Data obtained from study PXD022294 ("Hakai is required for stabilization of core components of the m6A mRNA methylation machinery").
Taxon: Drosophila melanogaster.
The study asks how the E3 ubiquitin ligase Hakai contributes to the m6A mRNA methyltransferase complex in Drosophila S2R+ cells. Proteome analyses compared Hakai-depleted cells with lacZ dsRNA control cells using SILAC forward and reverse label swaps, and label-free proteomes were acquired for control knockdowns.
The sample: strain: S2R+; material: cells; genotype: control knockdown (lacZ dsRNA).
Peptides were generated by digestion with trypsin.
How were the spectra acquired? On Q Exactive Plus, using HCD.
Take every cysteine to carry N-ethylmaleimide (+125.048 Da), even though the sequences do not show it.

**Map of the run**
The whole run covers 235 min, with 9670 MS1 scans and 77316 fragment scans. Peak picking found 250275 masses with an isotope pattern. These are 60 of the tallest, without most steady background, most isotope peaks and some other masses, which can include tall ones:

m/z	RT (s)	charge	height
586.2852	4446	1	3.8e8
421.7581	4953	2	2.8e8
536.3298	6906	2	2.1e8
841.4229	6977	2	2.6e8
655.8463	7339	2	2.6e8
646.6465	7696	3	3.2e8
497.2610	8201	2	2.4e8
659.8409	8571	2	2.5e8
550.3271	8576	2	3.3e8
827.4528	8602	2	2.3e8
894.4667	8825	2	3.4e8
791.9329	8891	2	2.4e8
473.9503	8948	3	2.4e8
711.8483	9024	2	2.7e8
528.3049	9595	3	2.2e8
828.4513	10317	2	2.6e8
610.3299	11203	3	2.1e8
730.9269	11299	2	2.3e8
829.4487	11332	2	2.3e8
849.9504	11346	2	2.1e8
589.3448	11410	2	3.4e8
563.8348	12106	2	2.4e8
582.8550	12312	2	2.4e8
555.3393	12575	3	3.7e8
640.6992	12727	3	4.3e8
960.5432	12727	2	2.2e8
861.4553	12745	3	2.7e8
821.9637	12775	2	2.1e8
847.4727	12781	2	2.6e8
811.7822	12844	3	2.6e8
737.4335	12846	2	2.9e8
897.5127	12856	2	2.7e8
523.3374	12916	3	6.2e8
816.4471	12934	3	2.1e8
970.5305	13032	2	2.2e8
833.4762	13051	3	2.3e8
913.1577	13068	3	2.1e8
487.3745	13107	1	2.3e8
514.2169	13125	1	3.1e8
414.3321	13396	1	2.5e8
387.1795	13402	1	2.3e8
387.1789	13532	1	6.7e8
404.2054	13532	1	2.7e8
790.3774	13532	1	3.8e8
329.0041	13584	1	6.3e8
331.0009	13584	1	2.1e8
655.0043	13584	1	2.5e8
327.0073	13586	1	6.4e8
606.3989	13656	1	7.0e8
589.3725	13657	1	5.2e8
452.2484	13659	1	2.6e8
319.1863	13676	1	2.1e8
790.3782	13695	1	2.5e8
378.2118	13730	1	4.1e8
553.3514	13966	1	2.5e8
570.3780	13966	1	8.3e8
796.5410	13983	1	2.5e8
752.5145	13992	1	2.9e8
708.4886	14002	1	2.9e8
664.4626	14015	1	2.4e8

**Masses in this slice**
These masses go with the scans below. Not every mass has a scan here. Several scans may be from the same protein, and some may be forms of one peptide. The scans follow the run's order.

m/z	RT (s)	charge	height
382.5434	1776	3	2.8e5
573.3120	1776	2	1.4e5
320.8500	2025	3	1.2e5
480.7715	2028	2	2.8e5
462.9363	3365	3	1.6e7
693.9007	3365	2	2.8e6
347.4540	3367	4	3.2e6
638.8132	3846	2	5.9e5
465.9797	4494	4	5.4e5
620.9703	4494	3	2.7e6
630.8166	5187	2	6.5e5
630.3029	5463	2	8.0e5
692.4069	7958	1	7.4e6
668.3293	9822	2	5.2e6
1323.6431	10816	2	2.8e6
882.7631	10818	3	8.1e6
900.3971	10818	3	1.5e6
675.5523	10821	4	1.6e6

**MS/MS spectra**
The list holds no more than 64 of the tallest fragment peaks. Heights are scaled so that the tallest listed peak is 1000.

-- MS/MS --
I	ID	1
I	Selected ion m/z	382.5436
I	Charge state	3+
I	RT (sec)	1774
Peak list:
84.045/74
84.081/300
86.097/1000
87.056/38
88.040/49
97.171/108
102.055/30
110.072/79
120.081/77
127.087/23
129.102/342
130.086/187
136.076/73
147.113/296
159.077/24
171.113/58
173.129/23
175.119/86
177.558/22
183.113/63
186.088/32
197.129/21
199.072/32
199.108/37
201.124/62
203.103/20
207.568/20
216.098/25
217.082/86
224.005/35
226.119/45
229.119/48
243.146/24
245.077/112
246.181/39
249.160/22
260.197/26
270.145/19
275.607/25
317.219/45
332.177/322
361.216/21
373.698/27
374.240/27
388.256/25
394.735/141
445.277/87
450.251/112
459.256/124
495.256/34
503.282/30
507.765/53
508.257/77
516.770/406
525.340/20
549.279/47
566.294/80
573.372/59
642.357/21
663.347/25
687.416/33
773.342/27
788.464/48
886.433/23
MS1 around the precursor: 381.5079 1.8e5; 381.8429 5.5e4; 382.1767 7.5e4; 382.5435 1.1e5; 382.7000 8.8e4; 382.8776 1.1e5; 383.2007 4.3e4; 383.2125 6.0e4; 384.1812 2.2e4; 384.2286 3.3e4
Proposed sequence: LDETNKANIK (99%)
Assigned peaks:
147.113: y1
260.197: y2
374.240: y3
445.277: y4
573.372: y5
687.416: y6
788.464: y7
394.735: y7++
459.256: y8++
516.770: y9++
229.119: b2
886.433: b8
129.102: y1-H2O
130.086: y1-NH3
450.251: y8-H2O++
507.765: y9-H2O++
508.257: y9-NH3++
201.124: a2
186.088: int(AN)
216.098: int(TN)
217.082: int(DE-CO)
243.146: int(NK)
245.077: int(DE)
84.045: immonium E-H2O
84.081: immonium K-NH3
86.097: immonium L/I
87.056: immonium N
88.040: immonium D
102.055: immonium E
Probably co-isolated: TPAFNSK/2 at m/z 382.70, with b2 199.108, b3 270.145, y4 495.256, y5 566.294, y6 663.347

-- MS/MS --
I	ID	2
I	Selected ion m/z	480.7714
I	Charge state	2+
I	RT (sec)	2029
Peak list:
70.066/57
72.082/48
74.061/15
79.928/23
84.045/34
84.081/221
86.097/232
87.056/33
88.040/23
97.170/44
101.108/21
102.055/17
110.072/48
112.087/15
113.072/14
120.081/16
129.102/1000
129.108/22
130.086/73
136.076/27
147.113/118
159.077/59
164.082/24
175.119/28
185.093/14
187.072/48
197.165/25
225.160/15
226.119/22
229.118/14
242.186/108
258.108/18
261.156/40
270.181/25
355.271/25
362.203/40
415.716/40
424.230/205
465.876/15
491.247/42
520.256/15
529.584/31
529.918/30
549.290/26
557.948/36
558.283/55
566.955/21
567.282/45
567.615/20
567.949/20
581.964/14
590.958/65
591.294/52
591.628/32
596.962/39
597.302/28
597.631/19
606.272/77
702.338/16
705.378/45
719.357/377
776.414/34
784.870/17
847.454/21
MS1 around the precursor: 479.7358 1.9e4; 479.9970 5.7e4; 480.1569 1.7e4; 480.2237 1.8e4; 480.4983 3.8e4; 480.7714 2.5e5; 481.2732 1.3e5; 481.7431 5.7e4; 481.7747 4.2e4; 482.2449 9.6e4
Proposed sequence: LKLDETNK (99%)
Assigned peaks:
147.113: y1
261.156: y2
362.203: y3
491.247: y4
606.272: y5
719.357: y6
847.454: y7
424.230: y7++
242.186: b2
355.271: b3
129.102: y1-H2O
130.086: y1-NH3
702.338: y6-NH3
415.716: y7-NH3++
225.160: b2-NH3
74.061: immonium T
84.045: immonium E-H2O
84.081: immonium K-NH3
86.097: immonium L/I
87.056: immonium N
88.040: immonium D
101.108: immonium K
102.055: immonium E
Probably co-isolated: DAAGVSEVSK/2 at m/z 481.74, with b2 187.072, b3 258.108, y5 549.290, y7 705.378, y8 776.414

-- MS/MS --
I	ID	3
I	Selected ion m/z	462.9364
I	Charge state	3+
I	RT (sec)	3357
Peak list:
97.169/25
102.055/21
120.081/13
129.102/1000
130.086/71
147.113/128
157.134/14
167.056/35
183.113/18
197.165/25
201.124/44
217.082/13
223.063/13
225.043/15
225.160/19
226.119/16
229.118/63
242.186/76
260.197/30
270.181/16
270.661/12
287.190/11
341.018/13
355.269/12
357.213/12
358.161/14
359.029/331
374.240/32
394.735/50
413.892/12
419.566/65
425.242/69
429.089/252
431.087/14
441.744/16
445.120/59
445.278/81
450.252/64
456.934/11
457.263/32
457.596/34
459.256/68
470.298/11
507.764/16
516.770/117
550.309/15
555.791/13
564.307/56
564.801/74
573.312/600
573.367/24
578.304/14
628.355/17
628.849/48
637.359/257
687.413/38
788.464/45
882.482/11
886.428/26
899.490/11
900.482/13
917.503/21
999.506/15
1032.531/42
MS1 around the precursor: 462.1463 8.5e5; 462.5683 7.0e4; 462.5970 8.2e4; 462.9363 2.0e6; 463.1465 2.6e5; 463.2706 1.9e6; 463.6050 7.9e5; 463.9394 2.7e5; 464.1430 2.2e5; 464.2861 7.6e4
Against scan 1, the neutral mass is about 241.18 Da heavier. The peaks in common include scan 1's y3, y4, y5, y6, y7, y7++, y8++ and y9++. Shifted by that mass: scan 1's b2 to 470.298 (b4 here).
Proposed sequence: LKLDETNKANIK (99%)
Assigned peaks:
147.113: y1
260.197: y2
374.240: y3
445.278: y4
573.367: y5
287.190: y5++
687.413: y6
788.464: y7
394.735: y7++
917.503: y8
459.256: y8++
1032.531: y9
516.770: y9++
573.312: y10++
637.359: y11++
425.242: y11+++
242.186: b2
355.269: b3
470.298: b4
564.307: b10++
129.102: y1-H2O
130.086: y1-NH3
357.213: y3-NH3
899.490: y8-H2O
900.482: y8-NH3
450.252: y8-H2O++
507.764: y9-H2O++
564.801: y10-NH3++
628.355: y11-H2O++
628.849: y11-NH3++
225.160: b2-NH3
555.791: b10-NH3++
456.934: parent-H2O+++
457.263: parent-NH3+++
201.124: int(LD-CO)
229.118: int(LD)
358.161: int(LDE)
102.055: immonium E
457.596: parent-NH3+++ isotope

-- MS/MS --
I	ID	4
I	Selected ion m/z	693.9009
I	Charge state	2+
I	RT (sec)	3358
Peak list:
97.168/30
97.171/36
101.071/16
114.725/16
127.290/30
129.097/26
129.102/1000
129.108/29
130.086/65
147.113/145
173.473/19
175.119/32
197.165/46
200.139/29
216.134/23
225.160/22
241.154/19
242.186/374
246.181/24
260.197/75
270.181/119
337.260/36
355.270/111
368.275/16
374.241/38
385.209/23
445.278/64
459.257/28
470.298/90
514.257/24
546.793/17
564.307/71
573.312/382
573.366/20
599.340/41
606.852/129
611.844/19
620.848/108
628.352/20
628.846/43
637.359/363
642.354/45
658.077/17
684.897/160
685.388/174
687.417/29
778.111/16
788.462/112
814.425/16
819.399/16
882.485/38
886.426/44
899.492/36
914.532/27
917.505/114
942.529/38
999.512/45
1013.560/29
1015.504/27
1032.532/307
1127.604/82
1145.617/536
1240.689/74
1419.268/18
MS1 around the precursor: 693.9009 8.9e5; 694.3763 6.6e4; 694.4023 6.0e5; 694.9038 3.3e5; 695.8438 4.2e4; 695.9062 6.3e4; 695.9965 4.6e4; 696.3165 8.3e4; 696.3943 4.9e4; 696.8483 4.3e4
Same neutral mass as scan 3, at another charge and at about the same time. Recurring here: that scan's y4, y6, y7, y8, y8++, y9, y10++ and y11++.
Proposed sequence: LKLDETNKANIK (99%)
Assigned peaks:
147.113: y1
260.197: y2
374.241: y3
445.278: y4
687.417: y6
788.462: y7
917.505: y8
459.257: y8++
1032.532: y9
1145.617: y10
573.312: y10++
637.359: y11++
242.186: b2
355.270: b3
470.298: b4
599.340: b5
814.425: b7
942.529: b8
1013.560: b9
1127.604: b10
564.307: b10++
1240.689: b11
620.848: b11++
129.102: y1-H2O
130.086: y1-NH3
899.492: y8-H2O
1015.504: y9-NH3
628.352: y11-H2O++
628.846: y11-NH3++
225.160: b2-NH3
337.260: b3-H2O
611.844: b11-H2O++
914.532: a8
684.897: parent-H2O++
685.388: parent-NH3++
200.139: int(KA)

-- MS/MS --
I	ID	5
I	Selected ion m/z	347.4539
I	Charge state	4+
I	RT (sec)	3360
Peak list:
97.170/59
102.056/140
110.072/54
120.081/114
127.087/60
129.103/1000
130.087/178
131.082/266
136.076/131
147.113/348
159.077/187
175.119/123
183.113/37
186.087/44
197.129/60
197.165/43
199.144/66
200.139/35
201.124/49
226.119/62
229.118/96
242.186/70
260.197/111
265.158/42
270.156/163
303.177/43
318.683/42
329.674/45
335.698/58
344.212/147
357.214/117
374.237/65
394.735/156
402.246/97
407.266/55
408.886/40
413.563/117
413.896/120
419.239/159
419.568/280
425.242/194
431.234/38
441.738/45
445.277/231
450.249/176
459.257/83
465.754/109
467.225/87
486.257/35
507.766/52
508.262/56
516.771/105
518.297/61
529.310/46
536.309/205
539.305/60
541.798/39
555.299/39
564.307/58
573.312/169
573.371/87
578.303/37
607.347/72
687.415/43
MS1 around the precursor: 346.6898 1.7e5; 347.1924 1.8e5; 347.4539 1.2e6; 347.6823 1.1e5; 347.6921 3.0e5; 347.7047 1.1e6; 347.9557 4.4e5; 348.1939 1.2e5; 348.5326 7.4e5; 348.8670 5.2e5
The same neutral mass as scan 4, at another charge and at about the same time. The peaks in common include that scan's b10++, y1, y2, y3, y4, y6, y8++ and y10++.
Proposed sequence: LKLDETNKANIK (99%)
Assigned peaks:
147.113: y1
260.197: y2
374.237: y3
445.277: y4
573.371: y5
687.415: y6
344.212: y6++
394.735: y7++
459.257: y8++
516.771: y9++
573.312: y10++
425.242: y11+++
242.186: b2
564.307: b10++
129.103: y1-H2O
130.087: y1-NH3
357.214: y3-NH3
335.698: y6-NH3++
450.249: y8-H2O++
507.766: y9-H2O++
508.262: y9-NH3++
555.299: b10-H2O++
486.257: int(KLDE)
102.056: immonium E

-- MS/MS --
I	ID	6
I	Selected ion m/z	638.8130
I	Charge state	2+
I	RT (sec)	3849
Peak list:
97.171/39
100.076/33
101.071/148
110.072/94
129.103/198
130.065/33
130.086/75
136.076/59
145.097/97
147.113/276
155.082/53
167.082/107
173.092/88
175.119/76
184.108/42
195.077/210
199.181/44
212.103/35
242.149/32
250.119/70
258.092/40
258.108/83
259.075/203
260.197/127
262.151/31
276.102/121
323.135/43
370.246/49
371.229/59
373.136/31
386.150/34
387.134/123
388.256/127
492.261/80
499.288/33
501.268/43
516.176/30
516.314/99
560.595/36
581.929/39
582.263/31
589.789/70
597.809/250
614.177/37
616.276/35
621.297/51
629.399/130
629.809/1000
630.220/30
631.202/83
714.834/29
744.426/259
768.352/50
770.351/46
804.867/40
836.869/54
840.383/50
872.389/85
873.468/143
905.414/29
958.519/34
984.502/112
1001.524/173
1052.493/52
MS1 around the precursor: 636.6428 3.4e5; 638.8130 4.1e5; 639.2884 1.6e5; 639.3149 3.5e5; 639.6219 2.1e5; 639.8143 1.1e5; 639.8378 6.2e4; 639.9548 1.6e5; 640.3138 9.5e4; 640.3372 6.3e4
Proposed sequence: QM(+15.99)QEDLQQLK (99%)
Assigned peaks:
147.113: y1
260.197: y2
388.256: y3
516.314: y4
629.399: y5
744.426: y6
873.468: y7
1001.524: y8
501.268: y8++
276.102: b2
129.103: y1-H2O
130.086: y1-NH3
370.246: y3-H2O
371.229: y3-NH3
499.288: y4-NH3
984.502: y8-NH3
492.261: y8-H2O++
212.103: b2-CH4SO
258.092: b2-H2O
259.075: b2-NH3
386.150: b3-H2O
387.134: b3-NH3
516.176: b4-NH3
630.220: b5-H2O
631.202: b5-NH3
101.071: a1
629.809: parent-H2O++
242.149: int(LQ)
258.108: int(QE)
373.136: int(QED)

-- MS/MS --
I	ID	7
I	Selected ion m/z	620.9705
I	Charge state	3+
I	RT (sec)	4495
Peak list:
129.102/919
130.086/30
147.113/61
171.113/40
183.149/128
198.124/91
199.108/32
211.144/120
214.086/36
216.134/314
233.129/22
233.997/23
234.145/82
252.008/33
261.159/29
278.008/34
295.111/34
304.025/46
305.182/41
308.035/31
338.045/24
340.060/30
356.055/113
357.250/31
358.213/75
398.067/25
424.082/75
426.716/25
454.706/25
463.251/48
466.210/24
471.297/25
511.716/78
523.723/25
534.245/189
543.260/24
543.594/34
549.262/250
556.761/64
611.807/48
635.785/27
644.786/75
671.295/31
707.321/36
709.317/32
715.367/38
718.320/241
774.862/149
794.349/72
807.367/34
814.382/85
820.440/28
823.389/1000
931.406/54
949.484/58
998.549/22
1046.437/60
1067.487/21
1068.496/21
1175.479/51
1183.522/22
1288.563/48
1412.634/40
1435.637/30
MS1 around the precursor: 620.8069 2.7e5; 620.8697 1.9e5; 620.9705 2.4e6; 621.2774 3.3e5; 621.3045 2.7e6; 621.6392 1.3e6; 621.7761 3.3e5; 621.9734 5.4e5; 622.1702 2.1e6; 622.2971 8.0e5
Proposed sequence: SKPLFLEDHSEDSAASK (99%)
Assigned peaks:
147.113: y1
234.145: y2
305.182: y3
463.251: y5
707.321: y7
794.349: y8
931.406: y9
466.210: y9++
1046.437: y10
523.723: y10++
1175.479: y11
1288.563: y12
644.786: y12++
1435.637: y13
718.320: y13++
774.862: y14++
823.389: y15++
549.262: y15+++
216.134: b2
814.382: b15++
129.102: y1-H2O
130.086: y1-NH3
358.213: y4-H2O
635.785: y12-H2O++
709.317: y13-H2O++
198.124: b2-H2O
199.108: b2-NH3
183.149: int(PL-CO)
211.144: int(PL)
261.159: int(LF)
471.297: int(PLFL)
715.367: int(PLFLED)

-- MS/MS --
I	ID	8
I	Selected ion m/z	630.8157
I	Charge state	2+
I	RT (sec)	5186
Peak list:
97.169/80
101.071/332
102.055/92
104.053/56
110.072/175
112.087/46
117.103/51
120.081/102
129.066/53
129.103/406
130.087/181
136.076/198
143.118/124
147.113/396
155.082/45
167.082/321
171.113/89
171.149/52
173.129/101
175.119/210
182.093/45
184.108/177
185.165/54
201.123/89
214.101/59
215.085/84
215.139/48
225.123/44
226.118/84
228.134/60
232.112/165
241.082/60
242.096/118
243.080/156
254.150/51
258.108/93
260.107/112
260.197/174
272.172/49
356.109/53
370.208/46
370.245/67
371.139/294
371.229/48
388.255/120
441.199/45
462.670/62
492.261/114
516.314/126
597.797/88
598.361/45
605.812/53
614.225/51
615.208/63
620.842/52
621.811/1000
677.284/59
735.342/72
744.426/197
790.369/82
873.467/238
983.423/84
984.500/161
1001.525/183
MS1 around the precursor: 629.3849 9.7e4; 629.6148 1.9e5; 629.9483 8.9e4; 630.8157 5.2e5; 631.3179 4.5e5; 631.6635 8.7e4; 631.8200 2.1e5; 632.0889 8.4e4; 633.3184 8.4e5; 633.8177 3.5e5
Compared with scan 6, this peptide measures about 15.99 Da lighter. The peaks in common include that scan's y1, y2, y3, y4, y6, y7 and y8. Shifted by that mass: that scan's b2 to 260.107.
Proposed sequence: QMQEDLQQLK (99%)
Assigned peaks:
147.113: y1
260.197: y2
388.255: y3
516.314: y4
744.426: y6
873.467: y7
1001.525: y8
260.107: b2
129.103: y1-H2O
130.087: y1-NH3
370.245: y3-H2O
371.229: y3-NH3
984.500: y8-NH3
492.261: y8-H2O++
242.096: b2-H2O
243.080: b2-NH3
371.139: b3-NH3
614.225: b5-H2O
615.208: b5-NH3
983.423: b8-H2O
101.071: a1
232.112: a2
621.811: parent-H2O++
258.108: int(QE)
370.208: int(LQQ)
102.055: immonium E
104.053: immonium M

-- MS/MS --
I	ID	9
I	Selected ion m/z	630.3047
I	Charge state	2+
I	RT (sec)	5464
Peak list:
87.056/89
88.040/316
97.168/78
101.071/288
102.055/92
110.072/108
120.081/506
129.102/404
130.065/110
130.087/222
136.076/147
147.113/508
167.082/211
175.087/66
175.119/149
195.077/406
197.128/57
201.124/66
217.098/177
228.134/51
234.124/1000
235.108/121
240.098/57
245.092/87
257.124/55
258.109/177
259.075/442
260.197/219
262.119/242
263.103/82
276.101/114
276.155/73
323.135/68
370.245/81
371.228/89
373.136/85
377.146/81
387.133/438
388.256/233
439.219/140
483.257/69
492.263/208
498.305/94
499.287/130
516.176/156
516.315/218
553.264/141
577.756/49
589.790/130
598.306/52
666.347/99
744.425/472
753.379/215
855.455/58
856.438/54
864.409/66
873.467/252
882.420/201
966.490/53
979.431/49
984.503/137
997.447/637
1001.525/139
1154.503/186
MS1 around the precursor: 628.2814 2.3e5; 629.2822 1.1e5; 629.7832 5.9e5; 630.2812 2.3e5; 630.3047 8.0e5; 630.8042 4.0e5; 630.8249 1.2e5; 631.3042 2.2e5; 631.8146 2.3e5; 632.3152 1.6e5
Compared with scan 6, this peptide measures about 17.02 Da lighter. Recurring here: scan 6's y1, y2, y3, y4, y6, y7 and y8.
Proposed sequence: (-17.03)-QM(+15.99)QEDLQQLK (90%)
Assigned peaks:
147.113: y1
260.197: y2
388.256: y3
516.315: y4
744.425: y6
873.467: y7
1001.525: y8
259.075: b2
387.133: b3
516.176: b4
129.102: y1-H2O
130.087: y1-NH3
370.245: y3-H2O
371.228: y3-NH3
498.305: y4-H2O
499.287: y4-NH3
855.455: y7-H2O
856.438: y7-NH3
984.503: y8-NH3
492.263: y8-H2O++
195.077: b2-CH4SO
323.135: b3-CH4SO
598.306: parent-CH4SO++
373.136: int(QED)
88.040: immonium D
101.071: immonium Q
102.055: immonium E
Probably co-isolated: NFDESLNYEK/2 at m/z 629.78, with b2 262.119, y2 276.155, b3 377.146, y3 439.219, y4 553.264, y5 666.347, y6 753.379, y7 882.420, y8 997.447

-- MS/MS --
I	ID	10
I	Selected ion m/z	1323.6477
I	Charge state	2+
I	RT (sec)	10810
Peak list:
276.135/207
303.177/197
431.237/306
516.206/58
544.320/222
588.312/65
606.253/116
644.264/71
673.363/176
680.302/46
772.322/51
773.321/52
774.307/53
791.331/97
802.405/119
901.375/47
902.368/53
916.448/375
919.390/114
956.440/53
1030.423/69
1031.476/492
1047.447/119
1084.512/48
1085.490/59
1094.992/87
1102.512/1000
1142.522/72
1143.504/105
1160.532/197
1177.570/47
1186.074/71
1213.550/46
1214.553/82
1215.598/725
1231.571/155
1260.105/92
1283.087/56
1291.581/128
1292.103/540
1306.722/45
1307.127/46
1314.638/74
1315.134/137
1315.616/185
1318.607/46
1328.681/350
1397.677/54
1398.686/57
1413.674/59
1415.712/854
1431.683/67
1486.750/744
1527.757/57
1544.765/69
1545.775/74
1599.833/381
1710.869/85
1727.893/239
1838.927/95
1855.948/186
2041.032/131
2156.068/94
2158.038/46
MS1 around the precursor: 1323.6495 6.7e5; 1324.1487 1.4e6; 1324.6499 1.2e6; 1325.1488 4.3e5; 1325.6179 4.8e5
Proposed sequence: FQSQDGQQQLASLLADNEELQQR (98%)
Assigned peaks:
303.177: y2
431.237: y3
544.320: y4
673.363: y5
802.405: y6
916.448: y7
1031.476: y8
1102.512: y9
1215.598: y10
1328.681: y11
1415.712: y12
1486.750: y13
1599.833: y14
1727.893: y15
1855.948: y16
2041.032: y18
2156.068: y19
1186.074: y21++
276.135: b2
606.253: b5
791.331: b7
919.390: b8
1047.447: b9
1160.532: b10
1231.571: b11
1318.607: b12
1431.683: b13
1544.765: b14
1085.490: y9-NH3
1398.686: y12-NH3
1710.869: y15-NH3
1838.927: y16-NH3
1177.570: y21-NH3++
773.321: b7-H2O
774.307: b7-NH3
901.375: b8-H2O
902.368: b8-NH3
1030.423: b9-NH3
1142.522: b10-H2O
1143.504: b10-NH3
1213.550: b11-H2O
1214.553: b11-NH3
1413.674: b13-H2O
1527.757: b14-NH3
1314.638: parent-H2O++
1315.134: parent-NH3++
1545.775: b14 isotope

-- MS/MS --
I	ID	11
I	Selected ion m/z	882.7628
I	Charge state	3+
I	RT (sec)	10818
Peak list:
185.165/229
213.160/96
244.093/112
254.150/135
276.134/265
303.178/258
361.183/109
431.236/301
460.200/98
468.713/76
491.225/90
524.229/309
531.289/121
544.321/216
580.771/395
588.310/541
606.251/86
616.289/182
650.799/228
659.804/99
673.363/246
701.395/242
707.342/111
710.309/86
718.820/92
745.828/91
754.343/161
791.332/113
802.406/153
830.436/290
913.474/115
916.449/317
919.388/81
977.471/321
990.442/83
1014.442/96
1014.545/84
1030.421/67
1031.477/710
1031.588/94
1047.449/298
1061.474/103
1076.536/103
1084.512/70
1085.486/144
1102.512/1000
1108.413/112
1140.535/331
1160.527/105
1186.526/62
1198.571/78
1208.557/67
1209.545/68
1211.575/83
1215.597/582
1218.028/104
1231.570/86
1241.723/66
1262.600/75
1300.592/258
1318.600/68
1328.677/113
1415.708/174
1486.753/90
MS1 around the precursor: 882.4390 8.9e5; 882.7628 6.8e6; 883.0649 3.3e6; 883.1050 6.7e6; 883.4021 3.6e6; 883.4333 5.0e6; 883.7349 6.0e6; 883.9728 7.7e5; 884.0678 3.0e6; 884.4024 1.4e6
The same neutral mass as scan 10, at another charge and at about the same time. Recurring here: scan 10's y6, y7, y8, y9, y10, y11, y12 and y13.
Proposed sequence: FQSQDGQQQLASLLADNEELQQR (99%)
Assigned peaks:
303.178: y2
431.236: y3
544.321: y4
673.363: y5
802.406: y6
916.449: y7
1031.477: y8
1102.512: y9
1215.597: y10
1328.677: y11
1415.708: y12
1486.753: y13
276.134: b2
491.225: b4
606.251: b5
791.332: b7
919.388: b8
1047.449: b9
1160.527: b10
1231.570: b11
1318.600: b12
1014.442: y8-NH3
1085.486: y9-NH3
1198.571: y10-NH3
1030.421: b9-NH3
1300.592: b12-H2O
244.093: int(QD)
Probably co-isolated: VLDEEM(+15.99)KEAFNNAYM(+15.99)ELGGLGER/3 at m/z 883.07, with b2 213.160, y3 361.183, y5 531.289, y6 588.310, y7 701.395, y8 830.436, y9 977.471, b8 990.442, y10 1140.535, b10 1208.557, y11 1211.575

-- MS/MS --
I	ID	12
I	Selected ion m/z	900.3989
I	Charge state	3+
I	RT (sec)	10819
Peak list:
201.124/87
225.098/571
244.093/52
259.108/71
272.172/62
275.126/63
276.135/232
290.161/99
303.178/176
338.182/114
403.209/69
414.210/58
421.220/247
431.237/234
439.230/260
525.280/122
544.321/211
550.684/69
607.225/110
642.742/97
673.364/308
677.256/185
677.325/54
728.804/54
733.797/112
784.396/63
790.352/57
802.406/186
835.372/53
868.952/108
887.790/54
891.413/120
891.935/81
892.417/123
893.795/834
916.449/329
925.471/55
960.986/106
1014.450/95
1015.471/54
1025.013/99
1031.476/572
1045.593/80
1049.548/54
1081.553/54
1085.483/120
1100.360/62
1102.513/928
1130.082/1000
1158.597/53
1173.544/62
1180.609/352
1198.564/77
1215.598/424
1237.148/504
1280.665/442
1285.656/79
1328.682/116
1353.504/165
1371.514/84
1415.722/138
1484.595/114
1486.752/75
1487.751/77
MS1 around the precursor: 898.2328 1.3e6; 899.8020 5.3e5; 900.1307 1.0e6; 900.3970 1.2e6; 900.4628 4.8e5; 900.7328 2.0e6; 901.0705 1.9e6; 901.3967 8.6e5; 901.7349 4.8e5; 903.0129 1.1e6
Against scan 10, the neutral mass is about 52.89 Da heavier. The peaks in common include scan 10's y6, y7, y8, y9, y10, y11, y12 and y13. Moved by the same mass: scan 10's b9 to 1100.360, b12 to 1371.514, b13 to 1484.595.
Proposed sequence: FQSQDGQQQLASLLADNEELQQR and an iron(III) ion in place of three protons (+52.911 Da), position not fixed by the fragments (90%)
Assigned peaks:
303.178: y2
431.237: y3
544.321: y4
673.364: y5
802.406: y6
916.449: y7
1031.476: y8
1102.513: y9
1215.598: y10
1328.682: y11
1415.722: y12
1486.752: y13
276.135: b2
1100.360: b9
1371.514: b12
1484.595: b13
414.210: y3-NH3
784.396: y6-H2O
1014.450: y8-NH3
1085.483: y9-NH3
1198.564: y10-NH3
259.108: b2-NH3
1353.504: b12-H2O
201.124: int(SL)
244.093: int(NE)
1487.751: y13 isotope

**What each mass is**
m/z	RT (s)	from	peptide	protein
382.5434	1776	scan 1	LDETNKANIK	lva
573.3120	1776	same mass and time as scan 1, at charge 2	LDETNKANIK	lva
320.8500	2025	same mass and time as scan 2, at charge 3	LKLDETNK	lva
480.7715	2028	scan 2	LKLDETNK	lva
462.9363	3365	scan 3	LKLDETNKANIK	lva
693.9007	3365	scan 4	LKLDETNKANIK	lva
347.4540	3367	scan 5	LKLDETNKANIK	lva
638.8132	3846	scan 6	QM(+15.99)QEDLQQLK	lva
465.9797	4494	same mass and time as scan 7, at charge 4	SKPLFLEDHSEDSAASK	lva
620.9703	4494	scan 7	SKPLFLEDHSEDSAASK	lva
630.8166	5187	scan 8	QMQEDLQQLK	lva
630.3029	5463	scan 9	(-17.03)-QM(+15.99)QEDLQQLK	lva
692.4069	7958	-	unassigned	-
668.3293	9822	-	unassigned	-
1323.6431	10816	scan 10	FQSQDGQQQLASLLADNEELQQR	lva
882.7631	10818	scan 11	FQSQDGQQQLASLLADNEELQQR	lva
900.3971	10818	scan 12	FQSQDGQQQLASLLADNEELQQR with an iron(III) ion in place of three protons (+52.911 Da) (unlocalised)	lva
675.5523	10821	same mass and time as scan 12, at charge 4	FQSQDGQQQLASLLADNEELQQR + an iron(III) ion in place of three protons (+52.911 Da) (site open)	lva

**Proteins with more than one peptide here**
- Scans 1, 2, 3, 4, 5, 6, 7, 8, 9, 10, 11 and 12: 6 peptides of Protein lava lamp (lva, Q8MSS1). These scans cover residues 467-505 and 520-542 of its 2779 residues.